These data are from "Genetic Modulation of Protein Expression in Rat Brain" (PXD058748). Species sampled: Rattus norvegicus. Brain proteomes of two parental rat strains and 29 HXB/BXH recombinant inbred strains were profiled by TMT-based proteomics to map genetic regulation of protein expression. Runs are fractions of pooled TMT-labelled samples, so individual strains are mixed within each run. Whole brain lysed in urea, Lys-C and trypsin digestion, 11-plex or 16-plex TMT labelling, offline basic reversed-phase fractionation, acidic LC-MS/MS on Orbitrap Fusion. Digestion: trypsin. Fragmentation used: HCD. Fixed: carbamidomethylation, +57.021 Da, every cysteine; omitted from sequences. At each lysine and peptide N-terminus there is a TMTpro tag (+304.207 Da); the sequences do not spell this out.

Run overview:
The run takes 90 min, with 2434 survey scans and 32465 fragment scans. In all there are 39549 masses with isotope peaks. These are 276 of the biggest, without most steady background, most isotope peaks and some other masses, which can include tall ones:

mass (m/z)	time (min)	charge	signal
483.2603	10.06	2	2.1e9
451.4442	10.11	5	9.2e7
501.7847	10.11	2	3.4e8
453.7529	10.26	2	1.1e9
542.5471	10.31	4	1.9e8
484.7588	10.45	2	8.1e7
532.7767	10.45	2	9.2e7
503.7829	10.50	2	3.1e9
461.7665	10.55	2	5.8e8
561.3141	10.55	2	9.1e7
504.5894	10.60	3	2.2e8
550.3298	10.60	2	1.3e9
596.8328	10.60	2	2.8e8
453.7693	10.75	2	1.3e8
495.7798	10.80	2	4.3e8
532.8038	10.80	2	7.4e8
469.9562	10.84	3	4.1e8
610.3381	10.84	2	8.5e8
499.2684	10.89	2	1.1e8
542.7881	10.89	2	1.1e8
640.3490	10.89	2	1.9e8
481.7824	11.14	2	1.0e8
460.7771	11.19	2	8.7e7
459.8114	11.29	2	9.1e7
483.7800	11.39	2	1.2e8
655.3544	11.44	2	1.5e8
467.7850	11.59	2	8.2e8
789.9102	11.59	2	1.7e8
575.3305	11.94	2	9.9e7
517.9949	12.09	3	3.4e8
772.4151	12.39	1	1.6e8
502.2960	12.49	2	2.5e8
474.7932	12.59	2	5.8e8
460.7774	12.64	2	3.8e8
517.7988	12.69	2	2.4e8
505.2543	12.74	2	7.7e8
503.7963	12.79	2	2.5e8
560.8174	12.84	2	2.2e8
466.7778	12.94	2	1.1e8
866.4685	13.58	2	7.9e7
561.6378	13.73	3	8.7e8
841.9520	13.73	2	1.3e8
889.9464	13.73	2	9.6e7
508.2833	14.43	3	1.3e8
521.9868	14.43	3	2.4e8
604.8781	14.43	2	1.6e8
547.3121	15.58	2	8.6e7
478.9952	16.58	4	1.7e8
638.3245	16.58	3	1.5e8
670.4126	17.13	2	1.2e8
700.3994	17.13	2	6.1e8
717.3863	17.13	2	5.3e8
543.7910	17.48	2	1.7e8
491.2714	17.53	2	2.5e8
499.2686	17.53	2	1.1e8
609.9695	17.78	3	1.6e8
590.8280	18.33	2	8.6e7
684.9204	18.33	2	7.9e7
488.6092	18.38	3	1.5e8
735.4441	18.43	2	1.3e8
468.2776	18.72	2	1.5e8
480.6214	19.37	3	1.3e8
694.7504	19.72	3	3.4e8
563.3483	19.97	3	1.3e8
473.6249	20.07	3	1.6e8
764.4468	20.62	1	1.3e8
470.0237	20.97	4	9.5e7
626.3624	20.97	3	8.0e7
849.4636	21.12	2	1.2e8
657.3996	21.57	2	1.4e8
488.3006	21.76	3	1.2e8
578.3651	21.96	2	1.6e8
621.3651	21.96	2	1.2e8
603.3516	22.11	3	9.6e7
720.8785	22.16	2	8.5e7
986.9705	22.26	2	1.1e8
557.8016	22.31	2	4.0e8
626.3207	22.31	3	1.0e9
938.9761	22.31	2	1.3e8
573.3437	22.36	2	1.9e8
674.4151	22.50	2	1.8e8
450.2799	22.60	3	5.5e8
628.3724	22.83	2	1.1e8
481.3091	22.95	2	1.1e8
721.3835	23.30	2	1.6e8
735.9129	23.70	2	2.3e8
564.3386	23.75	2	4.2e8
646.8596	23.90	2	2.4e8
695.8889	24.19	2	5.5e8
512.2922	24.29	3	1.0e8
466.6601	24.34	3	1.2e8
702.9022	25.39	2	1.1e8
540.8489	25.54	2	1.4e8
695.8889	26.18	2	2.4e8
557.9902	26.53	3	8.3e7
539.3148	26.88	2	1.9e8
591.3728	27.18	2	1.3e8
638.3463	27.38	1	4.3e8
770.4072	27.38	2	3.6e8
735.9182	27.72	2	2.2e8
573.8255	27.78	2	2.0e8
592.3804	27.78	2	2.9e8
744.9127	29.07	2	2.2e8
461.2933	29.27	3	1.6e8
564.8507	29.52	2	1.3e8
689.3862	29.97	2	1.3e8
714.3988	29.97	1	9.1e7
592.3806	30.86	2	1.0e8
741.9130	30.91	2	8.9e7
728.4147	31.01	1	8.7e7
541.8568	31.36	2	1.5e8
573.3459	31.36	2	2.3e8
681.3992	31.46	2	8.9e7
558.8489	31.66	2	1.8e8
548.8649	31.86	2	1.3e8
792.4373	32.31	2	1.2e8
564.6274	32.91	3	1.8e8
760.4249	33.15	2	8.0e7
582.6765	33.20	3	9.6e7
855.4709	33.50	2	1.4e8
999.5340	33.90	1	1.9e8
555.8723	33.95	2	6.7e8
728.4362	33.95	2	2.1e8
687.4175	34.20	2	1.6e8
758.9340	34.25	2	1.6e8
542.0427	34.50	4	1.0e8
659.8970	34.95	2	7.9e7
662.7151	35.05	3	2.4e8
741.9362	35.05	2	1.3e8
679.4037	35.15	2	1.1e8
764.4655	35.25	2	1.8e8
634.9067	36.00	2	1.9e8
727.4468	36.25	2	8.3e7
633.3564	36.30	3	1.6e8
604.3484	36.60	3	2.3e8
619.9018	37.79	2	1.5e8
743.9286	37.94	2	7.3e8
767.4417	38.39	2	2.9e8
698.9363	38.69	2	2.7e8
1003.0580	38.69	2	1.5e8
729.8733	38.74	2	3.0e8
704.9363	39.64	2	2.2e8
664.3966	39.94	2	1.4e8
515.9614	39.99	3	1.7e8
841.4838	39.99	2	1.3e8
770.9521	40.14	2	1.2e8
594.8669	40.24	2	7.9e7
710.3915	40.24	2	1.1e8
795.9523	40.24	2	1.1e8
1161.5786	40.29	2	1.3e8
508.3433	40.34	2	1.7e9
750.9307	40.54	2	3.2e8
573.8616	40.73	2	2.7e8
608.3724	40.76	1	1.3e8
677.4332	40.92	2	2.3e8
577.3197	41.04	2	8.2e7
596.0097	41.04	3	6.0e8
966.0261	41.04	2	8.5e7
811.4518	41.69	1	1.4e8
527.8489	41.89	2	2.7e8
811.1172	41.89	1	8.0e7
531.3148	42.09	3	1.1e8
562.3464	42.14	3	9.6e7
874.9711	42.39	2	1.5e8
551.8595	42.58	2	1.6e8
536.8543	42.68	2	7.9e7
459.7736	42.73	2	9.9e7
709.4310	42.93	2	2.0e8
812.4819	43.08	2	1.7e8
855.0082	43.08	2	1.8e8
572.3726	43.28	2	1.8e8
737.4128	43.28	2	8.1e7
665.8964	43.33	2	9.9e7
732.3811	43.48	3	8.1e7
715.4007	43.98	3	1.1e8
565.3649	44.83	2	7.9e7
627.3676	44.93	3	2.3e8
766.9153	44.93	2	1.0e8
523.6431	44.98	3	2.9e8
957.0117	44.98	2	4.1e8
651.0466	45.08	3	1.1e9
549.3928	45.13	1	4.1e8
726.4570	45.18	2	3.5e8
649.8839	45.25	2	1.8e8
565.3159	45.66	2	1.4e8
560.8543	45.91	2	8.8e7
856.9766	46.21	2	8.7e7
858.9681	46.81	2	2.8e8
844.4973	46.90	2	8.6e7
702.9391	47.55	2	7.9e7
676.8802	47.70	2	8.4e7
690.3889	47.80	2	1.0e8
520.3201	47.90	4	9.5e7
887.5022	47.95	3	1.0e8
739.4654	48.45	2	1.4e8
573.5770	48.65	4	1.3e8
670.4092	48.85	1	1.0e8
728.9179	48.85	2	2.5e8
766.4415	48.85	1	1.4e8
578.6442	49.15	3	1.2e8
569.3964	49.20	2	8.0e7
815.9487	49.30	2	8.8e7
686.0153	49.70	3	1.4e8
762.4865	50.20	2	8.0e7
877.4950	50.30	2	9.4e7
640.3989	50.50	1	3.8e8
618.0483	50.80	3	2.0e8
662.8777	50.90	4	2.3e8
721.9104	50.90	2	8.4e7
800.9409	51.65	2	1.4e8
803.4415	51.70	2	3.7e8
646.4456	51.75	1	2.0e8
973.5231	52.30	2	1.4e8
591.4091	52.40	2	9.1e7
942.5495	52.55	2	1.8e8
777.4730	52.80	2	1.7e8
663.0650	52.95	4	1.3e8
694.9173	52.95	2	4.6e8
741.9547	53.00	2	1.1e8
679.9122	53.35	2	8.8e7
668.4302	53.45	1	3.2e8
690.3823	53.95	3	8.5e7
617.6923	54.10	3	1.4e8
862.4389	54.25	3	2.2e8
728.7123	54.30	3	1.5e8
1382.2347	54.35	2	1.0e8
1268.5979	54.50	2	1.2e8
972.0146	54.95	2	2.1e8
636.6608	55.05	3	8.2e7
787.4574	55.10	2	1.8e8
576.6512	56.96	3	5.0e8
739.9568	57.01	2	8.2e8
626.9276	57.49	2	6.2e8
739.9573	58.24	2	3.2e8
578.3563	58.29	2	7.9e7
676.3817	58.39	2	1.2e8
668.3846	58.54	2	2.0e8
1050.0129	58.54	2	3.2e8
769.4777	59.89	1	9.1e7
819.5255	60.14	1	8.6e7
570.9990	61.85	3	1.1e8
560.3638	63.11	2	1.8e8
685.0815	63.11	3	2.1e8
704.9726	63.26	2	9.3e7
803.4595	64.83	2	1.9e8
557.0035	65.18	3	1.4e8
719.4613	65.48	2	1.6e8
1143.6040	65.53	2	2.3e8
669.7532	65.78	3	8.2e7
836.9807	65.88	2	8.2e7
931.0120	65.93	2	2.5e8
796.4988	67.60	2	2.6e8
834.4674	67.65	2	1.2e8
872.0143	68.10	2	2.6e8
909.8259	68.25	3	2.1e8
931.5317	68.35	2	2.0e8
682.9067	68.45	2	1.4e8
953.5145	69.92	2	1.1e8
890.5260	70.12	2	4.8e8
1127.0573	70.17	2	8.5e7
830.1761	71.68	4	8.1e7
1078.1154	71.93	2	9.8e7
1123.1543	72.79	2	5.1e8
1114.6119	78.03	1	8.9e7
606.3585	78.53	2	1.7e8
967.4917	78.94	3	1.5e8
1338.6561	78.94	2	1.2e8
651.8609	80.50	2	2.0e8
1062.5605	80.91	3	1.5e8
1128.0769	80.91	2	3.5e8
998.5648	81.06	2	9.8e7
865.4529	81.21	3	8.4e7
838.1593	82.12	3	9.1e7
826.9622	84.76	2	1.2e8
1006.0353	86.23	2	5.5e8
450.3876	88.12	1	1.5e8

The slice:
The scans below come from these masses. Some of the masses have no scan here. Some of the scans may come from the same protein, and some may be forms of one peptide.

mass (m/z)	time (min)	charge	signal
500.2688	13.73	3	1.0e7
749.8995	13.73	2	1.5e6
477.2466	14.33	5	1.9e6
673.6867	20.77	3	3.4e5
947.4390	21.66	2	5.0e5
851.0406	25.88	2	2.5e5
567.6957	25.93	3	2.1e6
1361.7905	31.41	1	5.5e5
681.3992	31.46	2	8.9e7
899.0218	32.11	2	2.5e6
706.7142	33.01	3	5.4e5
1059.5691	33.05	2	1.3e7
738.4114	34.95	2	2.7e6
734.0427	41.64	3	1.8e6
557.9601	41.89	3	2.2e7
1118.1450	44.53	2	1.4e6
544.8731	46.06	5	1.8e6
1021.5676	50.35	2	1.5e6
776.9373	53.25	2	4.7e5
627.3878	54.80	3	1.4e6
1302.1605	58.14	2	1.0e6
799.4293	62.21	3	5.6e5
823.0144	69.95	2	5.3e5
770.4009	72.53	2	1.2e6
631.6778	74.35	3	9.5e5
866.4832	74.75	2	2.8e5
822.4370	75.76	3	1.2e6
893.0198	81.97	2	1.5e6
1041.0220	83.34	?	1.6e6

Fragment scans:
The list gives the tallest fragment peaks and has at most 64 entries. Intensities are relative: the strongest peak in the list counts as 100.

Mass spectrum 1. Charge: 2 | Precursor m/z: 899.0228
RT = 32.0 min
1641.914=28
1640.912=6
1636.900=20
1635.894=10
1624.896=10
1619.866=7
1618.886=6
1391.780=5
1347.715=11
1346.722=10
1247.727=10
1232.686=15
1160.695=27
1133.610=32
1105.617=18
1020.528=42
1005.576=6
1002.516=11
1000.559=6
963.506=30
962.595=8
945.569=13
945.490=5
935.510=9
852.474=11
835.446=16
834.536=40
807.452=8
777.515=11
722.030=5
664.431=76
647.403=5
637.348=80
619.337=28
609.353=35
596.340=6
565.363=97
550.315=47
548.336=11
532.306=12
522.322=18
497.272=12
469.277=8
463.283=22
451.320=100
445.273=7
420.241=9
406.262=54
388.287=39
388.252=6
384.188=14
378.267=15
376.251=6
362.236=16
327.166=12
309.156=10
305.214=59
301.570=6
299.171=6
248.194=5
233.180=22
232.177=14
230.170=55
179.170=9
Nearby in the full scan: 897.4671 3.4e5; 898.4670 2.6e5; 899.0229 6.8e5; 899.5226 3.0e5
Identified fragments:
mz,ion
299.171,int. QGI
305.214,whole tag
309.156,int. PTQ-18
327.166,int. PTQ
378.267,a1
384.188,int. PTQG
406.262,b1
445.273,b2-18
451.320,y1
463.283,b2
497.272,int. PTQGI
522.322,a3
532.306,b3-18
548.336,y2-17
550.315,b3
565.363,y2
596.340,int. PTQGIV
609.353,a4
619.337,b4-18
637.348,b4
647.403,y3-17
664.431,y3
777.515,y4
807.452,a6
834.536,y5
835.446,b6
935.510,a7
945.490,b7-18
945.569,y6-17
962.595,y6
963.506,b7
1002.516,b8-18
1020.528,b8
1105.617,a9
1133.610,b9
1160.695,y8
1232.686,b10
1247.727,y9
1346.722,b11
1347.715,b11 isotope
1391.780,y11
Best match: TGSSPTQGIVNK [0.99]

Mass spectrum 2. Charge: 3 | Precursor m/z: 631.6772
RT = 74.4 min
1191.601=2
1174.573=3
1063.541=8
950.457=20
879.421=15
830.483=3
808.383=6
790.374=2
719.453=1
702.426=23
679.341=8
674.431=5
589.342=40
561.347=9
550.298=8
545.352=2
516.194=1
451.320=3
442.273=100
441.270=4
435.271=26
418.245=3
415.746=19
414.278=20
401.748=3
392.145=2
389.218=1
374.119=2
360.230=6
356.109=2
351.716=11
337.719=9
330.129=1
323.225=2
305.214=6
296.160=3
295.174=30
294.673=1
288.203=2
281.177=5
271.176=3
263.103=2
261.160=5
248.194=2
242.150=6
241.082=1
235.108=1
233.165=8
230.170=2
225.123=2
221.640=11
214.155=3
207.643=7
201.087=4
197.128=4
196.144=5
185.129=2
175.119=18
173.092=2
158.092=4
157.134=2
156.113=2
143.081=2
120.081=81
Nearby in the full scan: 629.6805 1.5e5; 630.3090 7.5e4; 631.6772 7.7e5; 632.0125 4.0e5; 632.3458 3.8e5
Identified fragments:
mz,ion
120.081,F immonium
143.081,int. AA
157.134,int. IA-28
158.092,y1-17
173.092,int. AE-28
175.119,y1
185.129,int. IA
201.087,int. AE
214.155,int. LQ-28
221.640,b1^2+
233.165,int. FL-28
235.108,int. DF-28
242.150,int. LQ
261.160,int. FL
263.103,int. DF
271.176,y2-17
288.203,y2
295.174,b2^2+
305.214,whole tag
330.129,int. AEE
351.716,b3^2+
356.109,int. EED-18
374.119,int. EED
389.218,int. FLQ
392.145,int. EDF
414.278,a1
415.746,b4^2+
418.245,y3-17
435.271,y3
442.273,b1
550.298,y4
561.347,a2
589.342,b2
674.431,a3
679.341,y5
702.426,b3
790.374,y6-18
808.383,y6
830.483,b4
879.421,y7
950.457,y8
1063.541,y9
1174.573,y10-17
1191.601,y10
Best match: HFLQIAAEEDFLR [0.99]

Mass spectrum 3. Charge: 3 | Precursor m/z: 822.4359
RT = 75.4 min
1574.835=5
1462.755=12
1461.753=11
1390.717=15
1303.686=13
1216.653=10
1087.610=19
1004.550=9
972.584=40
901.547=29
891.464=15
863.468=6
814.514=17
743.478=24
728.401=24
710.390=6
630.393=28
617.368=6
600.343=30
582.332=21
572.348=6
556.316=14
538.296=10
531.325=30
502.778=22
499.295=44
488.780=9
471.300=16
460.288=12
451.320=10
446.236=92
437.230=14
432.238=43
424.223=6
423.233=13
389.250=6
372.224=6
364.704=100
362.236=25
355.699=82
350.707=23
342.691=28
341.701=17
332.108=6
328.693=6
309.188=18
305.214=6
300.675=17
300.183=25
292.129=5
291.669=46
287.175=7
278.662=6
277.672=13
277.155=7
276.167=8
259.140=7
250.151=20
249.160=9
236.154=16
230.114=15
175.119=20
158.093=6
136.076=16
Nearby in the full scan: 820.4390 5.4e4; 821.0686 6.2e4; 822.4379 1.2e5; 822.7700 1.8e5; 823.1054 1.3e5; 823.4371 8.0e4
Identified fragments:
mz,ion
136.076,Y immonium
158.093,y1-17
175.119,y1
230.114,int. TQ
249.160,int. YL-28
250.151,b2^2+
259.140,y2-17
276.167,y2
277.155,int. YL
291.669,b3-18^2+
292.129,int. QY
300.675,b3^2+
305.214,whole tag
332.108,int. SED
355.699,b4-18^2+
362.236,b1
364.704,b4^2+
372.224,y3-17
389.250,y3
437.230,b5-18^2+
446.236,b5^2+
460.288,y4
471.300,a2
499.295,b2
502.778,b6^2+
531.325,y5
538.296,b7^2+
572.348,a3
582.332,b3-18
600.343,b3
630.393,y6
710.390,b4-18
728.401,b4
743.478,y7
814.514,y8
863.468,a5
891.464,b5
901.547,y9
972.584,y10
1004.550,b6
1087.610,y11
1216.653,y12
1303.686,y13
1390.717,y14
1461.753,y15
1462.755,y15 isotope
1574.835,y16
Best match: GHTQYLASSEDASALVAALTR [0.99]

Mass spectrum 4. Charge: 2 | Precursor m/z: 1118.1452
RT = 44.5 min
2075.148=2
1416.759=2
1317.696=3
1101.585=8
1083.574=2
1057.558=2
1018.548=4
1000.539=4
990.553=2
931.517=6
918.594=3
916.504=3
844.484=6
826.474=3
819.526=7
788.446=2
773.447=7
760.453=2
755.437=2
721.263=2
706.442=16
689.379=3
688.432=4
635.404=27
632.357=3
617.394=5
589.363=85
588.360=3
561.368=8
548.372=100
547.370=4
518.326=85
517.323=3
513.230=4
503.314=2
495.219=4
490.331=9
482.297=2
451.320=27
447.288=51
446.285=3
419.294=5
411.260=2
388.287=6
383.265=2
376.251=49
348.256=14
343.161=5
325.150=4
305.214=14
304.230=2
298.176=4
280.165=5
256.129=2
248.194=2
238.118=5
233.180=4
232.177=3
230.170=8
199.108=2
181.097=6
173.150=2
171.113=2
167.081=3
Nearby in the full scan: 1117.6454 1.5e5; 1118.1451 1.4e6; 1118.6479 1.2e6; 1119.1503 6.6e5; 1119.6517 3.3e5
Identified fragments:
mz,ion
171.113,int. TP-28
181.097,int. TP-18
199.108,int. TP
238.118,int. APS-18
256.129,int. APS
280.165,int. PTV-18
298.176,int. PTV
305.214,whole tag
343.161,int. PSAS
348.256,a1
376.251,b1
411.260,int. PTVI
419.294,a2
447.288,b2
451.320,y1
482.297,int. PTVIA
490.331,a3
518.326,b3
548.372,y2
561.368,a4
589.363,b4
617.394,y3-18
635.404,y3
688.432,y4-18
706.442,y4
755.437,b6-18
773.447,b6
819.526,y5
826.474,b7-18
844.484,b7
918.594,y6
931.517,b8
990.553,a9
1000.539,b9-18
1018.548,b9
1101.585,b10-18
1317.696,b12
1416.759,b13
Best match: AAAAPSASSTPTVIASPK [0.99]

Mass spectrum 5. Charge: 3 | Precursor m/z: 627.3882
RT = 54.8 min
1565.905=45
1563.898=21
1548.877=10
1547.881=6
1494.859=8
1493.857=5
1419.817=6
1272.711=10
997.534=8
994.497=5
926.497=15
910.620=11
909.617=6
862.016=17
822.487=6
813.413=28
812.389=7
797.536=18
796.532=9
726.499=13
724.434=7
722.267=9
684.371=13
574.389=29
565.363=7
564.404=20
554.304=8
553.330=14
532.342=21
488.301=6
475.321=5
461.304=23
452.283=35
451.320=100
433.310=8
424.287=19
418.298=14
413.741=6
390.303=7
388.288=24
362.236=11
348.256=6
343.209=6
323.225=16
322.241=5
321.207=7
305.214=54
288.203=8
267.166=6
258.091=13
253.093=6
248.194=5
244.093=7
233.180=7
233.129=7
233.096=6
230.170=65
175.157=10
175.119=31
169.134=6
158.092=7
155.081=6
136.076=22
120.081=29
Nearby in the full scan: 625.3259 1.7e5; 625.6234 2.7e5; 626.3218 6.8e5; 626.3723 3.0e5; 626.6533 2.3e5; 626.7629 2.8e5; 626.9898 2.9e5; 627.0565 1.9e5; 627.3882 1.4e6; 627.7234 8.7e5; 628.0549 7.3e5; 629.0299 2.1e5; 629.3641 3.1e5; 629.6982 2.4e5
Identified fragments:
mz,ion
120.081,F immonium
305.214,whole tag
424.287,a1
433.310,y1-18
451.320,y1
452.283,b1
553.330,b2
684.371,b3
813.413,b4
926.497,b5
997.534,b6
Best match: FTMELAKK [0.99]

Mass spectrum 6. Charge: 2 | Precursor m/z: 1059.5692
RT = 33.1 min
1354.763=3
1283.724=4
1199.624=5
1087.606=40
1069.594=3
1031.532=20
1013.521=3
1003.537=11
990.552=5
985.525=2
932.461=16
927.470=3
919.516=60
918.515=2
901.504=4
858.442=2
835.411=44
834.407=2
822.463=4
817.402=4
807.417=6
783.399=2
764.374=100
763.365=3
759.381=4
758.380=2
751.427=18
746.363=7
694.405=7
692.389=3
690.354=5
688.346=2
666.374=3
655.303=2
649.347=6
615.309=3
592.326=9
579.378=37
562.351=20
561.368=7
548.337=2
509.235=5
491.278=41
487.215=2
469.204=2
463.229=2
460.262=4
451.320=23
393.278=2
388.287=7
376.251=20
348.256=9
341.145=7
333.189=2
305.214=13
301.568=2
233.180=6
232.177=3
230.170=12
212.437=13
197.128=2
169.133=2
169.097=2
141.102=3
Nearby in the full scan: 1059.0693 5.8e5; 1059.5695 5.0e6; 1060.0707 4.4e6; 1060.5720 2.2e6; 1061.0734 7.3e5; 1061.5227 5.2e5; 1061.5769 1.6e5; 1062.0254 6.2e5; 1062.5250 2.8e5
Identified fragments:
mz,ion
141.102,int. AP-28
169.097,int. AP
169.133,int. PV-28
197.128,int. PV
305.214,whole tag
341.145,int. GDAP
348.256,a1
376.251,b1
451.320,y1
469.204,int. PAGDQ
491.278,b2
509.235,int. PAPAGD
561.368,y2-18
562.351,y2-17
579.378,y2
592.326,b3
649.347,b4
694.405,y3
746.363,b5-18
751.427,y4
764.374,b5
807.417,a6
817.402,b6-18
822.463,y5
835.411,b6
901.504,y6-18
919.516,y6
932.461,b7
990.552,y7
1003.537,a8
1013.521,b8-18
1031.532,b8
1069.594,y8-18
1087.606,y8
1199.624,b10
1283.724,y10
1354.763,y11
Best match: ADTGDAPVPAPAGDQK [0.99]

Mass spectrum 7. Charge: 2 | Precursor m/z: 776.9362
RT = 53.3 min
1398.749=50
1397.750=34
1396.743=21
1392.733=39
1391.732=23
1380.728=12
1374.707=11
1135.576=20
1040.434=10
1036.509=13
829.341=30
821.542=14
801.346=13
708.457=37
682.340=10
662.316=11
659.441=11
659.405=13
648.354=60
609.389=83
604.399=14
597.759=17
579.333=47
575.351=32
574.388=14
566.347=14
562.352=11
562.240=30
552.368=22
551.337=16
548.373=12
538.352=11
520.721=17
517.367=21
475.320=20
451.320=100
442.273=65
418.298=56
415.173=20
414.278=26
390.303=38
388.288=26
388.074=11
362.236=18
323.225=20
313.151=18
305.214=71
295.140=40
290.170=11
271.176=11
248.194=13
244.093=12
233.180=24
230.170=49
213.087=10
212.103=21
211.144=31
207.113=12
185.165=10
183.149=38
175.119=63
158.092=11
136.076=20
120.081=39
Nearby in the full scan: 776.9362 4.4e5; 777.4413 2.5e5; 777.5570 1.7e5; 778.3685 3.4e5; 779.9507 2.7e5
Identified fragments:
mz,ion
158.092,y1-17
175.119,y1
271.176,y2-17
305.214,whole tag
390.303,a1
418.298,b1
517.367,b2
575.351,y5
604.399,b3
1036.509,y9
1135.576,y10
Best match: IVSMNESTVLR [0.99]

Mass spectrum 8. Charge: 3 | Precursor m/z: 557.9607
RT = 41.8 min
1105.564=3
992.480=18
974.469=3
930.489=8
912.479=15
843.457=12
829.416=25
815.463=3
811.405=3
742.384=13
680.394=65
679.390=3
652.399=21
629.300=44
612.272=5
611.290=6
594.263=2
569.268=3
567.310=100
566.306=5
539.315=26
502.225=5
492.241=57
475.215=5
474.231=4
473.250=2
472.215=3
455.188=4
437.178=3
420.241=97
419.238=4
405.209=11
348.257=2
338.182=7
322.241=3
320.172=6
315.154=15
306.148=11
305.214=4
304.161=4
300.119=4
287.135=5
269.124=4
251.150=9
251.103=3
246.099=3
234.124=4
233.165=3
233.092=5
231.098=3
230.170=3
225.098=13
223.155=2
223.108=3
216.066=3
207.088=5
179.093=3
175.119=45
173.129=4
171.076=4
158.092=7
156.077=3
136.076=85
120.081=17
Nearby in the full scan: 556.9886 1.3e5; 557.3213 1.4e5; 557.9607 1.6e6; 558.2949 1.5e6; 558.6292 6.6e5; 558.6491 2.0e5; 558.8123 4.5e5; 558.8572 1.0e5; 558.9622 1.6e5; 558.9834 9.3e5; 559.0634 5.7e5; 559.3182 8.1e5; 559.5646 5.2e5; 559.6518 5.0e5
Identified fragments:
mz,ion
120.081,F immonium
136.076,Y immonium
158.092,y1-17
175.119,y1
207.088,int. HS-18
223.108,int. YS-28
223.155,int. LH-28
225.098,int. HS
231.098,int. TE
233.092,int. YS-18
251.103,int. YS
251.150,int. LH
287.135,y2-17
304.161,y2
305.214,whole tag
306.148,y5-18^2+
315.154,y5^2+
320.172,int. SLH-18
338.182,int. SLH
405.209,y3
420.241,b1
455.188,int. HSTE
474.231,y4-18
475.215,y4-17
492.241,y4
539.315,a2
567.310,b2
611.290,y5-18
612.272,y5-17
629.300,y5
652.399,a3
680.394,b3
742.384,y6
811.405,y7-18
815.463,a4
829.416,y7
843.457,b4
912.479,b5-18
930.489,b5
974.469,y8-18
992.480,y8
1105.564,y9
Best match: DFIYSLHSTER [0.99]

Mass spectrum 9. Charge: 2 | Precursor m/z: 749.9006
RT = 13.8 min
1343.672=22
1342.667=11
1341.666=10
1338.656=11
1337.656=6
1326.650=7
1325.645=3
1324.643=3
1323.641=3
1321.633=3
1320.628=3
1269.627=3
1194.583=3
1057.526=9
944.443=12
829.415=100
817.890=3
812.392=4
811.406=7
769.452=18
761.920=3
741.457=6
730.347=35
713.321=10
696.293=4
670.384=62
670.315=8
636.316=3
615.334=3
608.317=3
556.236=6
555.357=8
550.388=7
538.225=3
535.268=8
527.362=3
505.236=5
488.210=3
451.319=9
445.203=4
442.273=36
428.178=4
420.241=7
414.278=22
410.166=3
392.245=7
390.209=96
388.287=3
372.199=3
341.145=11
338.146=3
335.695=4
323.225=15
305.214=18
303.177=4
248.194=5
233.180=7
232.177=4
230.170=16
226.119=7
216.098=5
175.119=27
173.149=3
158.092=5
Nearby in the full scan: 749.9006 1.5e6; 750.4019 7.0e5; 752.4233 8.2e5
Identified fragments:
mz,ion
158.092,y1-17
175.119,y1
216.098,int. SQ
226.119,int. PQ
303.177,y2
305.214,whole tag
341.145,int. PQD
372.199,y3-18
390.209,y3
414.278,a1
428.178,int. PQDS
442.273,b1
488.210,y4-17
505.236,y4
527.362,a2
555.357,b2
556.236,int. PQDSQ
670.384,b3
713.321,y6-17
730.347,y6
741.457,a4
769.452,b4
811.406,y7-18
812.392,y7-17
829.415,y7
944.443,y8
1057.526,y9
Best match: HLDVPQDSQR [0.99]

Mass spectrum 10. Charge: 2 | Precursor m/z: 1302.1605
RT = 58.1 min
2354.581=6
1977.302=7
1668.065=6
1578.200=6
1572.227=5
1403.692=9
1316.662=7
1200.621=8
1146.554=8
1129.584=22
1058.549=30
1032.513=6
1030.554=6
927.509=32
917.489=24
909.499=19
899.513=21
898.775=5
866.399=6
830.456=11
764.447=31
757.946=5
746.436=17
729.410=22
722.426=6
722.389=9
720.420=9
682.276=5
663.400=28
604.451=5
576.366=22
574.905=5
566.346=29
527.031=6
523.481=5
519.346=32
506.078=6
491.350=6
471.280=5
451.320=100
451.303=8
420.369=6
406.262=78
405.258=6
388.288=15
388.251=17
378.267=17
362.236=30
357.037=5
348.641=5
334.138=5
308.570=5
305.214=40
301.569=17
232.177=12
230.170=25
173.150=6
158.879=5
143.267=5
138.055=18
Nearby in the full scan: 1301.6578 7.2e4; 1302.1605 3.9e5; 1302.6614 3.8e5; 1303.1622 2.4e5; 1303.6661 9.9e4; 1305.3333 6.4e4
Identified fragments:
mz,ion
305.214,whole tag
378.267,a1
406.262,b1
451.320,y1
491.350,a2
519.346,b2
566.346,y2
576.366,b3
663.400,b4
729.410,y3
746.436,b5-18
764.447,b5
830.456,y4
899.513,a6
909.499,b6-18
917.489,y5
927.509,b6
1030.554,a7
1032.513,y6
1058.549,b7
1129.584,b8
1146.554,y7
1200.621,b9
1316.662,y9
1403.692,y10
Best match: TIGSTYMAASGLNDSTYDK [0.99]

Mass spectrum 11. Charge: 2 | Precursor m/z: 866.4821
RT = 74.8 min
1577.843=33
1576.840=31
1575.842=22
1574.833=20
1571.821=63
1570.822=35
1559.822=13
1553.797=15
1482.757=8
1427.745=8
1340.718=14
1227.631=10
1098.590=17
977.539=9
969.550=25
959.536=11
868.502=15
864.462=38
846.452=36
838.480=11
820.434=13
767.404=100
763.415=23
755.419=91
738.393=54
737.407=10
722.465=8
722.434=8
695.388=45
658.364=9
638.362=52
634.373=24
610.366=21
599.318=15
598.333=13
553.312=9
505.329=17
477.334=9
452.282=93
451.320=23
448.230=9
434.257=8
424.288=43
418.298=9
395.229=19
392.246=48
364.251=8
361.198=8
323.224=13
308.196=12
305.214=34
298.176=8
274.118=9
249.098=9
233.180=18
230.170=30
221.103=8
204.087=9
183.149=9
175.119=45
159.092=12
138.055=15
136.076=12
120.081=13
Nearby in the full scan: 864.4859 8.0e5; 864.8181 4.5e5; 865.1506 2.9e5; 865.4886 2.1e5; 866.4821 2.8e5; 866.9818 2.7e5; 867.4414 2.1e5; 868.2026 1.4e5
Identified fragments:
mz,ion
159.092,W immonium
175.119,y1
298.176,int. PLS
305.214,whole tag
308.196,int. IPP
361.198,y2
364.251,a1
392.246,b1
395.229,int. PPLS
448.230,y3
477.334,a2
505.329,b2
634.373,b3
658.364,y5
737.407,y6-18
738.393,y6-17
755.419,y6
763.415,b4
846.452,b5-18
864.462,b5
868.502,y7
959.536,b6-18
969.550,y8
977.539,b6
1098.590,y9
1227.631,y10
1340.718,y11
Best match: SLEETIPPLSWR [0.99]

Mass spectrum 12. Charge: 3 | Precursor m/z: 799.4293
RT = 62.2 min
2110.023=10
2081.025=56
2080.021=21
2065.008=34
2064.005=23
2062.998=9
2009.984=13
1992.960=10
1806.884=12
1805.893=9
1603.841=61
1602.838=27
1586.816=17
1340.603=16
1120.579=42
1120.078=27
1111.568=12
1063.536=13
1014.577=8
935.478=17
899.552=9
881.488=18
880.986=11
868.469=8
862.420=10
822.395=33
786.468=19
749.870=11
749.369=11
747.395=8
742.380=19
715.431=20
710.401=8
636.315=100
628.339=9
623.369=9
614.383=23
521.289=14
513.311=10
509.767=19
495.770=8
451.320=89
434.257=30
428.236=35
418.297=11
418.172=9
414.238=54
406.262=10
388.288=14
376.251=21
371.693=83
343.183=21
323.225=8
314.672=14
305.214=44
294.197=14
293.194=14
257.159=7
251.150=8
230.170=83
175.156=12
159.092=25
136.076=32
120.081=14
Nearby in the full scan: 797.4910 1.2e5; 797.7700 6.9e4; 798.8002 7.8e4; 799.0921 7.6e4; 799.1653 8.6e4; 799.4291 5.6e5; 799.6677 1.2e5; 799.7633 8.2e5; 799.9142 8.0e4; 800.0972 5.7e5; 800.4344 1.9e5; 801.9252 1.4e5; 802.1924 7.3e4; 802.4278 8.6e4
Identified fragments:
mz,ion
136.076,Y immonium
159.092,W immonium
305.214,whole tag
406.262,a1
434.257,b1
451.320,y1
521.289,b2
614.383,y2
636.315,b3
715.431,y3
749.369,b9^2+
749.870,b9^2+ isotope
786.468,y4
822.395,b4
880.986,y11^2+
881.488,y11^2+ isotope
899.552,y5
935.478,b5
1014.577,y6
1063.536,b6
Best match: ESDWLQYRDLATYK [0.99]

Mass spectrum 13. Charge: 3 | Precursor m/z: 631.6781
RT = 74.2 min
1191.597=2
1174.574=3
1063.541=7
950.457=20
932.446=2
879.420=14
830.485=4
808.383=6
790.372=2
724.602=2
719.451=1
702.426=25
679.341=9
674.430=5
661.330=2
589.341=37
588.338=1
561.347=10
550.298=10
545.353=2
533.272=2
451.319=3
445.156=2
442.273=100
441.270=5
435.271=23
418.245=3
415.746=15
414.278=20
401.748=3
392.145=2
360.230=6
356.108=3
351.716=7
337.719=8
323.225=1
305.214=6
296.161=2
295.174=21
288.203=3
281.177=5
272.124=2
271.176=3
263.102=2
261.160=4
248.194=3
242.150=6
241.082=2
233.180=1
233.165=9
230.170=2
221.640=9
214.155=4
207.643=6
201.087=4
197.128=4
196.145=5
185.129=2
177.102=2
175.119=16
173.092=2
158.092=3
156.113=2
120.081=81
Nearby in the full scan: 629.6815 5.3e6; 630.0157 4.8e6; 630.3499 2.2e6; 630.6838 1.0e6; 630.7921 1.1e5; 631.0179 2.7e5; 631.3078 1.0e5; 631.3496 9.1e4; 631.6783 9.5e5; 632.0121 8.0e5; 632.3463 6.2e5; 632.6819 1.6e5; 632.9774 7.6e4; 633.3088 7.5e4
Same precursor as scan 2 and at about the same time. Recurring here: that scan's y3, y4, y5, y6, y7, y8, y9 and y10.
Identified fragments:
mz,ion
120.081,F immonium
158.092,y1-17
173.092,int. AE-28
175.119,y1
185.129,int. IA
201.087,int. AE
214.155,int. LQ-28
221.640,b1^2+
233.165,int. FL-28
242.150,int. LQ
261.160,int. FL
263.102,int. DF
271.176,y2-17
272.124,int. AAE
288.203,y2
295.174,b2^2+
305.214,whole tag
351.716,b3^2+
392.145,int. EDF
414.278,a1
415.746,b4^2+
418.245,y3-17
435.271,y3
442.273,b1
445.156,int. AEED
533.272,y4-17
550.298,y4
561.347,a2
589.341,b2
661.330,y5-18
674.430,a3
679.341,y5
702.426,b3
790.372,y6-18
808.383,y6
830.485,b4
879.420,y7
932.446,y8-18
950.457,y8
1063.541,y9
1174.574,y10-17
1191.597,y10
Best match: HFLQIAAEEDFLR [0.99]

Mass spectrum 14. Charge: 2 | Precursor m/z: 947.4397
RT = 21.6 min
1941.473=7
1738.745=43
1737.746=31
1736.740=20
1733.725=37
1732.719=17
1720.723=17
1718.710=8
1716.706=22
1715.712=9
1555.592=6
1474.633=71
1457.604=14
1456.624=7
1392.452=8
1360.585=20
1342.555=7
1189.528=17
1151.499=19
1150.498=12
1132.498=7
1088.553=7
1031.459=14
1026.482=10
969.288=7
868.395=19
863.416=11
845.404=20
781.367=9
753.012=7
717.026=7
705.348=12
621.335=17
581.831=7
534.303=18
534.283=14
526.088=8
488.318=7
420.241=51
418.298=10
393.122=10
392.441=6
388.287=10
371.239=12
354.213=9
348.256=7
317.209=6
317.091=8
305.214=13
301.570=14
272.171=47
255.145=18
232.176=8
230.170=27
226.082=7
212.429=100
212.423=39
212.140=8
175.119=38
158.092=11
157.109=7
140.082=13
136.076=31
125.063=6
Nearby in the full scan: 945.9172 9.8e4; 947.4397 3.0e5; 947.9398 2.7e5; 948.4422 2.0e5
Identified fragments:
mz,ion
136.076,Y immonium
157.109,y1-18
158.092,y1-17
175.119,y1
255.145,y2-17
272.171,y2
305.214,whole tag
354.213,y3-17
371.239,y3
420.241,b1
534.283,b2
534.303,y4
621.335,y5
705.348,b4
781.367,y6
845.404,b6-18
863.416,b6
868.395,y7
1026.482,b7
1031.459,y8
1132.498,y9
1189.528,y10
1342.555,b10-18
1360.585,b10
1456.624,y13-18
1457.604,y13-17
1474.633,y13
Best match: DNGNGTYSCSYVPR [0.99]

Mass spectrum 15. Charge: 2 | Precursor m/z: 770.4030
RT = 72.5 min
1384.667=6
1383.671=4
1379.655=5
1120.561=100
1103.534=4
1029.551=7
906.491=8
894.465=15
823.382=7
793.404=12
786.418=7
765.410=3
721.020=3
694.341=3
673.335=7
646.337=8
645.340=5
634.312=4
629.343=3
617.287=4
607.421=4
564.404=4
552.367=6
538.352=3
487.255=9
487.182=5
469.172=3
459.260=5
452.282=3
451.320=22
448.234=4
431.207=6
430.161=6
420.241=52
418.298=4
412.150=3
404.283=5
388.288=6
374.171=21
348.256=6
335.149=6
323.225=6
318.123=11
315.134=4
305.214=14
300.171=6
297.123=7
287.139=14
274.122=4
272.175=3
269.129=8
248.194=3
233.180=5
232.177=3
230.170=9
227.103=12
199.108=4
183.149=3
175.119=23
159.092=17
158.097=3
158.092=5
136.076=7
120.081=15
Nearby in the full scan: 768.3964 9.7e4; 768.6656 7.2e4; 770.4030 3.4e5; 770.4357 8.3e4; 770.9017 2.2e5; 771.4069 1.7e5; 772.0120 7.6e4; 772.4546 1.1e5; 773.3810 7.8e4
Identified fragments:
mz,ion
120.081,F immonium
158.092,y1-17
159.092,W immonium
175.119,y1
199.108,int. PE-28
227.103,int. PE
272.175,int. LW-28
274.122,int. LC
300.171,int. LW
305.214,whole tag
318.123,y2-17
335.149,y2
374.171,int. PEF
420.241,b1
431.207,y3-17
448.234,y3
487.255,int. PEFL
617.287,y4-17
634.312,y4
646.337,b3
673.335,int. PEFLW
765.410,a4
786.418,int. PEFLWL
793.404,b4
894.465,y6
906.491,b5
1103.534,y8-17
1120.561,y8
Best match: DPEFLWLCR [0.99]

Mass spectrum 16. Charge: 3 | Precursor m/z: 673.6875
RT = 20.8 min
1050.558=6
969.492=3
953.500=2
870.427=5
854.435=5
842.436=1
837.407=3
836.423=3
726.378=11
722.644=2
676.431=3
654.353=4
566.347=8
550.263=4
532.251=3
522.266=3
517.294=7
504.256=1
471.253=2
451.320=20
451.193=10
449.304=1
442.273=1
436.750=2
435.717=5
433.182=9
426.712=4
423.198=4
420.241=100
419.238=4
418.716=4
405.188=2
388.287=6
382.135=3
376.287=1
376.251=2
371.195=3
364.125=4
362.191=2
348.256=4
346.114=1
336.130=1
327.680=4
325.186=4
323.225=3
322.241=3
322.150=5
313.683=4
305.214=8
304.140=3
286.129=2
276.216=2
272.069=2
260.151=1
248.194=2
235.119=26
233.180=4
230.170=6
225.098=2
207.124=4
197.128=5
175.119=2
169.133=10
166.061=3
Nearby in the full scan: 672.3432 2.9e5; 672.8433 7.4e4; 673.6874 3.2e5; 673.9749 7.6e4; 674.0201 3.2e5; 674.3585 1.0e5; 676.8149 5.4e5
Identified fragments:
mz,ion
169.133,int. VP-28
197.128,int. VP
207.124,int. PH-28
225.098,int. HS
235.119,int. PH
304.140,int. PHS-18
305.214,whole tag
322.150,int. PHS
325.186,int. PVQ
327.680,b3^2+
362.191,b4-18^2+
371.195,b4^2+
418.716,y4-18^2+
420.241,b1
426.712,b5-18^2+
435.717,b5^2+
451.193,int. PHSE
451.320,y1
517.294,b2
550.263,int. PHSEV
566.347,y2
654.353,b3
726.378,y3
836.423,y4-18
837.407,y4-17
842.436,a5
854.435,y4
870.427,b5
953.500,y5
969.492,b6
1050.558,y6
Best match: DPHSEVPVQCDK [0.99]

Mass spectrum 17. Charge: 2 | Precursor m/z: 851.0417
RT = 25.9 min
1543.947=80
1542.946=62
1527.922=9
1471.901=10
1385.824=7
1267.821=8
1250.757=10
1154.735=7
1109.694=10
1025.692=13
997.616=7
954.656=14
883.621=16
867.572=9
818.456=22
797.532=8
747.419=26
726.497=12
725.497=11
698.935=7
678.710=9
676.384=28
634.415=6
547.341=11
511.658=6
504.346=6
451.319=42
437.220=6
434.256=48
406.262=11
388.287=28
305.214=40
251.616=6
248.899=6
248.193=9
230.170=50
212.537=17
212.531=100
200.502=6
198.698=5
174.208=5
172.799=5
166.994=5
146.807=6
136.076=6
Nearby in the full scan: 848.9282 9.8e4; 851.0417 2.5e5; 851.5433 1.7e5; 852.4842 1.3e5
Identified fragments:
mz,ion
305.214,whole tag
406.262,a1
434.256,b1
451.319,y1
547.341,b2
634.415,y6^2+
676.384,b3
747.419,b4
818.456,b5
883.621,y2
954.656,y3
1025.692,y4
1154.735,y5
1250.757,b6
1267.821,y6
Best match: ELEAAKK [0.99]

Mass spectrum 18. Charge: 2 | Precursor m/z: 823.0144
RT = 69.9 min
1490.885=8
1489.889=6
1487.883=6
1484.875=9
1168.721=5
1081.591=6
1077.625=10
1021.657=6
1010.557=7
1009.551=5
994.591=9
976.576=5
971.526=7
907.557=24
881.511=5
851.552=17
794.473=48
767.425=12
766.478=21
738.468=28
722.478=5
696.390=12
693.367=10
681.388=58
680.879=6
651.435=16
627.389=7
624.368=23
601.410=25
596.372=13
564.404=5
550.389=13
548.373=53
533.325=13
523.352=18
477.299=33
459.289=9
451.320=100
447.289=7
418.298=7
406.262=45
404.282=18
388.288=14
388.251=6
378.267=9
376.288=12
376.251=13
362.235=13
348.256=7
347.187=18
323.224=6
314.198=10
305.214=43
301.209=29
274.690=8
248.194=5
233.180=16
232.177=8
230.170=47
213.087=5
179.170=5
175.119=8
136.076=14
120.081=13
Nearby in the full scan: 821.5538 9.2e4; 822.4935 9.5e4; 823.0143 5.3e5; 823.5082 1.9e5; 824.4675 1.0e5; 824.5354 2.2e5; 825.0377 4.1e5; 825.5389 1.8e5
Identified fragments:
mz,ion
120.081,F immonium
305.214,whole tag
378.267,a1
406.262,b1
451.320,y1
459.289,b2-18
477.299,b2
550.389,y2
596.372,a3
624.368,b3
651.435,y3
681.388,b4
738.468,y4
766.478,a5
794.473,b5
851.552,y5
907.557,b6
976.576,b7-18
994.591,b7
1021.657,y7
1077.625,b8-18
1168.721,y8
Best match: TAFGIISTVK [0.99]

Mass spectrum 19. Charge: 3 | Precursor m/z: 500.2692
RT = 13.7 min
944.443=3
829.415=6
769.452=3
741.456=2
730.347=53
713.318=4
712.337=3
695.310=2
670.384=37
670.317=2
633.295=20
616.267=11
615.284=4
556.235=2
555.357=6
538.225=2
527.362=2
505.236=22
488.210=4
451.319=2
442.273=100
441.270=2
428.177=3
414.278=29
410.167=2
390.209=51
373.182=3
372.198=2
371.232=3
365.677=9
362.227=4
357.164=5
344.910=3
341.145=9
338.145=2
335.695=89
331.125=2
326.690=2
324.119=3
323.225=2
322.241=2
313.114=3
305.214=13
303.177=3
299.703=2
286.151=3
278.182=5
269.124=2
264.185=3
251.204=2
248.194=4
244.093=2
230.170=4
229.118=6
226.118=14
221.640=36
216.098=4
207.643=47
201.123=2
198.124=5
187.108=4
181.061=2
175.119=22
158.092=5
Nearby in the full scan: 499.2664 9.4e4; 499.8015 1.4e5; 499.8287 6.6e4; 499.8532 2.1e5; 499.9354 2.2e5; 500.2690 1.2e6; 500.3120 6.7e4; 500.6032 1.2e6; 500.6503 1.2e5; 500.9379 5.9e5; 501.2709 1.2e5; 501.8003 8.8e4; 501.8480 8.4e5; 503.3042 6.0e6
The same neutral mass as scan 9, in a different charge state and at about the same time. Shared peaks include scan 9's b4, y1, y2, y3, y4, y6, y7 and y8.
Identified fragments:
mz,ion
158.092,y1-17
175.119,y1
198.124,int. PQ-28
201.123,int. LD-28
216.098,int. SQ
221.640,b1^2+
226.118,int. PQ
229.118,int. LD
244.093,int. QD
278.182,b2^2+
286.151,y2-17
303.177,y2
305.214,whole tag
313.114,int. QDS-18
326.690,b3-18^2+
331.125,int. QDS
335.695,b3^2+
341.145,int. PQD
357.164,y6-17^2+
365.677,y6^2+
372.198,y3-18
373.182,y3-17
390.209,y3
414.278,a1
428.177,int. PQDS
442.273,b1
488.210,y4-17
505.236,y4
527.362,a2
555.357,b2
556.235,int. PQDSQ
615.284,y5-18
616.267,y5-17
633.295,y5
670.384,b3
712.337,y6-18
713.318,y6-17
730.347,y6
741.456,a4
769.452,b4
829.415,y7
944.443,y8
Best match: HLDVPQDSQR [0.99]

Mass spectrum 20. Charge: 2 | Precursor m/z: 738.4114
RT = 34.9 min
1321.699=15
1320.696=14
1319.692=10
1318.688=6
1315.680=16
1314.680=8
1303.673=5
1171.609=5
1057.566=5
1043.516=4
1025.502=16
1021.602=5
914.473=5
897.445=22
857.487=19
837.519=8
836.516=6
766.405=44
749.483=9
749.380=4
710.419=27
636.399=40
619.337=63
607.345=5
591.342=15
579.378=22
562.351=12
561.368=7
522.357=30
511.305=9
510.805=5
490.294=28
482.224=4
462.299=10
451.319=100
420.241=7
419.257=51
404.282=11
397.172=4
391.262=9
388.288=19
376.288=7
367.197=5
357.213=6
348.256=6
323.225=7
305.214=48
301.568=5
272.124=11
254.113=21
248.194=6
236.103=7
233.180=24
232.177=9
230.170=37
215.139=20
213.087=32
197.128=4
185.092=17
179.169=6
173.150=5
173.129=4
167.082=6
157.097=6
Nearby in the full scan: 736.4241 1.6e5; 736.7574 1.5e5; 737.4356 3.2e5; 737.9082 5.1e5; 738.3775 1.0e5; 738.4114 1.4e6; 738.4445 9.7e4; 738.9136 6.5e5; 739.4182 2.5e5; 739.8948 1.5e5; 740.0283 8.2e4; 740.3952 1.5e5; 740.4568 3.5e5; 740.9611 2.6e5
Identified fragments:
mz,ion
305.214,whole tag
391.262,a1
419.257,b1
451.319,y1
462.299,a2
490.294,b2
561.368,y2-18
562.351,y2-17
579.378,y2
591.342,a3
619.337,b3
710.419,y3
749.380,b4-17
766.405,b4
857.487,y4
897.445,b5
1025.502,b6
1057.566,y6
Best match: NAEFMQK [0.99]

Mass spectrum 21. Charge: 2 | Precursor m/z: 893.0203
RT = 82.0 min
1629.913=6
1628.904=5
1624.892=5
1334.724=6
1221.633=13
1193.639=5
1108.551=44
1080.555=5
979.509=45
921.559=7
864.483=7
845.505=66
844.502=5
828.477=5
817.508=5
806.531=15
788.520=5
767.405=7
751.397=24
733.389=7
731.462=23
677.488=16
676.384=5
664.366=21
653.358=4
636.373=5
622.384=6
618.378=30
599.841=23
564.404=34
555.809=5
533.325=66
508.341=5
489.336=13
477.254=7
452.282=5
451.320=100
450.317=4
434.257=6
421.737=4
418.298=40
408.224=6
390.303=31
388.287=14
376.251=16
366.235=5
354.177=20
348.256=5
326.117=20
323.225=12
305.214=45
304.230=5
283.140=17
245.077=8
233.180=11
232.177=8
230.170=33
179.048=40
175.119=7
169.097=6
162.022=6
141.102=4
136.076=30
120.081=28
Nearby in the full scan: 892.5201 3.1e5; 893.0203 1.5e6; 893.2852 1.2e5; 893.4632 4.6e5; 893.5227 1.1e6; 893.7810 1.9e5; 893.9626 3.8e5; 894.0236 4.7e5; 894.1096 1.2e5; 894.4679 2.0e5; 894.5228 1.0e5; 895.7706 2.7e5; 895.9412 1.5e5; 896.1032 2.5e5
Identified fragments:
mz,ion
245.077,int. DE
305.214,whole tag
390.303,a1
418.298,b1
451.320,y1
533.325,b2
564.404,y2
636.373,a3
664.366,b3
677.488,y3
733.389,b4-18
751.397,b4
788.520,y4-18
806.531,y4
864.483,b5
921.559,y5
979.509,b6
1080.555,a7
1108.551,b7
1193.639,a8
1221.633,b8
1334.724,b9
Best match: IDMSLDEIIK [0.99]

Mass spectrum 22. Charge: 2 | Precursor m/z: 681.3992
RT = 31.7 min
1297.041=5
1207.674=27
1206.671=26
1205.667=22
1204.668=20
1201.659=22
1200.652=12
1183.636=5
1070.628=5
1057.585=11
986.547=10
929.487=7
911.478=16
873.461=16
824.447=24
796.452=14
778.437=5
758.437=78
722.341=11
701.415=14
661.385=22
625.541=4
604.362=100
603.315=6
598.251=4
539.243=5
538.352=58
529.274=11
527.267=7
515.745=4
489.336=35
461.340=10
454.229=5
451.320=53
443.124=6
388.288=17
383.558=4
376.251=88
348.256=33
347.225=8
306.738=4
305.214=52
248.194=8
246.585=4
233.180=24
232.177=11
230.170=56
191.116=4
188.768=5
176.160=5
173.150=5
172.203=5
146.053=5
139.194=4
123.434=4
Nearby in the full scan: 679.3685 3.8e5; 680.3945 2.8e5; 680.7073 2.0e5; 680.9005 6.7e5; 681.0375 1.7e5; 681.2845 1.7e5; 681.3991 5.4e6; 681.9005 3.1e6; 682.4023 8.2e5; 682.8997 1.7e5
Identified fragments:
mz,ion
305.214,whole tag
348.256,a1
376.251,b1
451.320,y1
461.340,a2
489.336,b2
538.352,y2
604.362,b3
661.385,b4
701.415,y3
758.437,y4
796.452,a5
824.447,b5
873.461,y5
911.478,b6
986.547,y6
Best match: ALDGYSK [0.99]

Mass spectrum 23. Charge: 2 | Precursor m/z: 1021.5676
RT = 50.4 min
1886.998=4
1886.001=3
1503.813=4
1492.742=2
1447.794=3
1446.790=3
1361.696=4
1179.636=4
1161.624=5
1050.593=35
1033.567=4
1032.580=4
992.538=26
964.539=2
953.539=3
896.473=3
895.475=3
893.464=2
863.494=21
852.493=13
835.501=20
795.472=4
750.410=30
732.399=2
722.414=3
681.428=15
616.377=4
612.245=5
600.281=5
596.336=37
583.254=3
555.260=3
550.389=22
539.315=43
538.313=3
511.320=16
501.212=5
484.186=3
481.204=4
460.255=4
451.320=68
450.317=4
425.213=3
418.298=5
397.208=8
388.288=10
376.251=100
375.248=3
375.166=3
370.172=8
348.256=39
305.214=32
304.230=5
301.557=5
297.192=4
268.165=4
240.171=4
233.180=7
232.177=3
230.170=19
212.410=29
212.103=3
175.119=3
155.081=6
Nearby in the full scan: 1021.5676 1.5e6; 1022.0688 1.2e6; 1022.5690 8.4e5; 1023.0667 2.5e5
Identified fragments:
mz,ion
155.081,int. GP
212.103,int. GPG
268.165,int. PGI
305.214,whole tag
348.256,a1
370.172,int. PTGN
375.166,int. YGPG
376.251,b1
397.208,int. PGIE
451.320,y1
501.212,int. PTGNM
511.320,a2
539.315,b2
550.389,y2
596.336,b3
600.281,int. PTGNMV
681.428,y3
722.414,a5
732.399,b5-18
750.410,b5
795.472,y4
835.501,a6
852.493,y5
863.494,b6
953.539,y6
964.539,a7
992.538,b7
1032.580,y7-18
1033.567,y7-17
1050.593,y7
1161.624,y8-18
1179.636,y8
1361.696,b11
1446.790,y11
1447.794,y11 isotope
1492.742,b12
1503.813,y12
Best match: AYGPGIEPTGNMVK [0.99]

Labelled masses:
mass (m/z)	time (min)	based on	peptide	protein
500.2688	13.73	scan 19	HLDVPQDSQR	Sorbs2
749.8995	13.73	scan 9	HLDVPQDSQR	Sorbs2
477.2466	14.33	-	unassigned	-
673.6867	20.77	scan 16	DPHSEVPVQCDK	Fat2
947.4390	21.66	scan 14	DNGNGTYSCSYVPR	Flna
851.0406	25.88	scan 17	ELEAAKK	Pacsin1 (or a close relative)
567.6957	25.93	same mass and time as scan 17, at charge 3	ELEAAKK	Pacsin1 (or a close relative)
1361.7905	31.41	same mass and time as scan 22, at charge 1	ALDGYSK	Ap2a2
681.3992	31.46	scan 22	ALDGYSK	Ap2a2
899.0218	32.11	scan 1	TGSSPTQGIVNK	Mapk8ip3
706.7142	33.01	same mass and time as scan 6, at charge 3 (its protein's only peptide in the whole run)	ADTGDAPVPAPAGDQK	Nucb1 (rests on one peptide)
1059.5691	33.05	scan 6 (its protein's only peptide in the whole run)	ADTGDAPVPAPAGDQK	Nucb1 (rests on one peptide)
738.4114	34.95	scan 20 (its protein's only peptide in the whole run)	NAEFMQK	Cyp7b1 (rests on one peptide)
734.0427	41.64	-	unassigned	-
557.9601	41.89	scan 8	DFIYSLHSTER	Tmem65
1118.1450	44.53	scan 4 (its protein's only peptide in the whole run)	AAAAPSASSTPTVIASPK	Gabra3 (rests on one peptide)
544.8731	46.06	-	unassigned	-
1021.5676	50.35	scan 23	AYGPGIEPTGNMVK	Flna
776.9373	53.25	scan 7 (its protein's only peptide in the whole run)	IVSMNESTVLR	Tamm41 (rests on one peptide)
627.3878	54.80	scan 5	FTMELAKK	Glud1
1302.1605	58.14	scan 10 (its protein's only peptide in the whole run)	TIGSTYMAASGLNDSTYDK	Adcy5 (rests on one peptide)
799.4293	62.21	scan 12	ESDWLQYRDLATYK	Amph
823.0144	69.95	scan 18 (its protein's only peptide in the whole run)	TAFGIISTVK	Rpp30 (rests on one peptide)
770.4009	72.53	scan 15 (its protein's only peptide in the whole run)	DPEFLWLCR	Inpp5b (rests on one peptide)
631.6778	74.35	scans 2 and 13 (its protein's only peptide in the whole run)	HFLQIAAEEDFLR	Klhl26 (rests on one peptide)
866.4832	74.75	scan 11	SLEETIPPLSWR	Fat2
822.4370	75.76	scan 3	GHTQYLASSEDASALVAALTR	Hip1r
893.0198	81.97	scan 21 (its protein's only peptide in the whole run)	IDMSLDEIIK	Fyttd1 (rests on one peptide)
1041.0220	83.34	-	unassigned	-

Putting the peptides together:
- Scans 11 and 16: 2 peptides of Protocadherin Fat 2 (Fat2, O88277). These scans cover residues 21-32 and 661-672 of its 4351 residues.
- Scans 14 and 23: 2 peptides of Filamin A (Flna, A0A8I5ZV49). These scans cover residues 286-299 and 725-738 of its 2647 residues.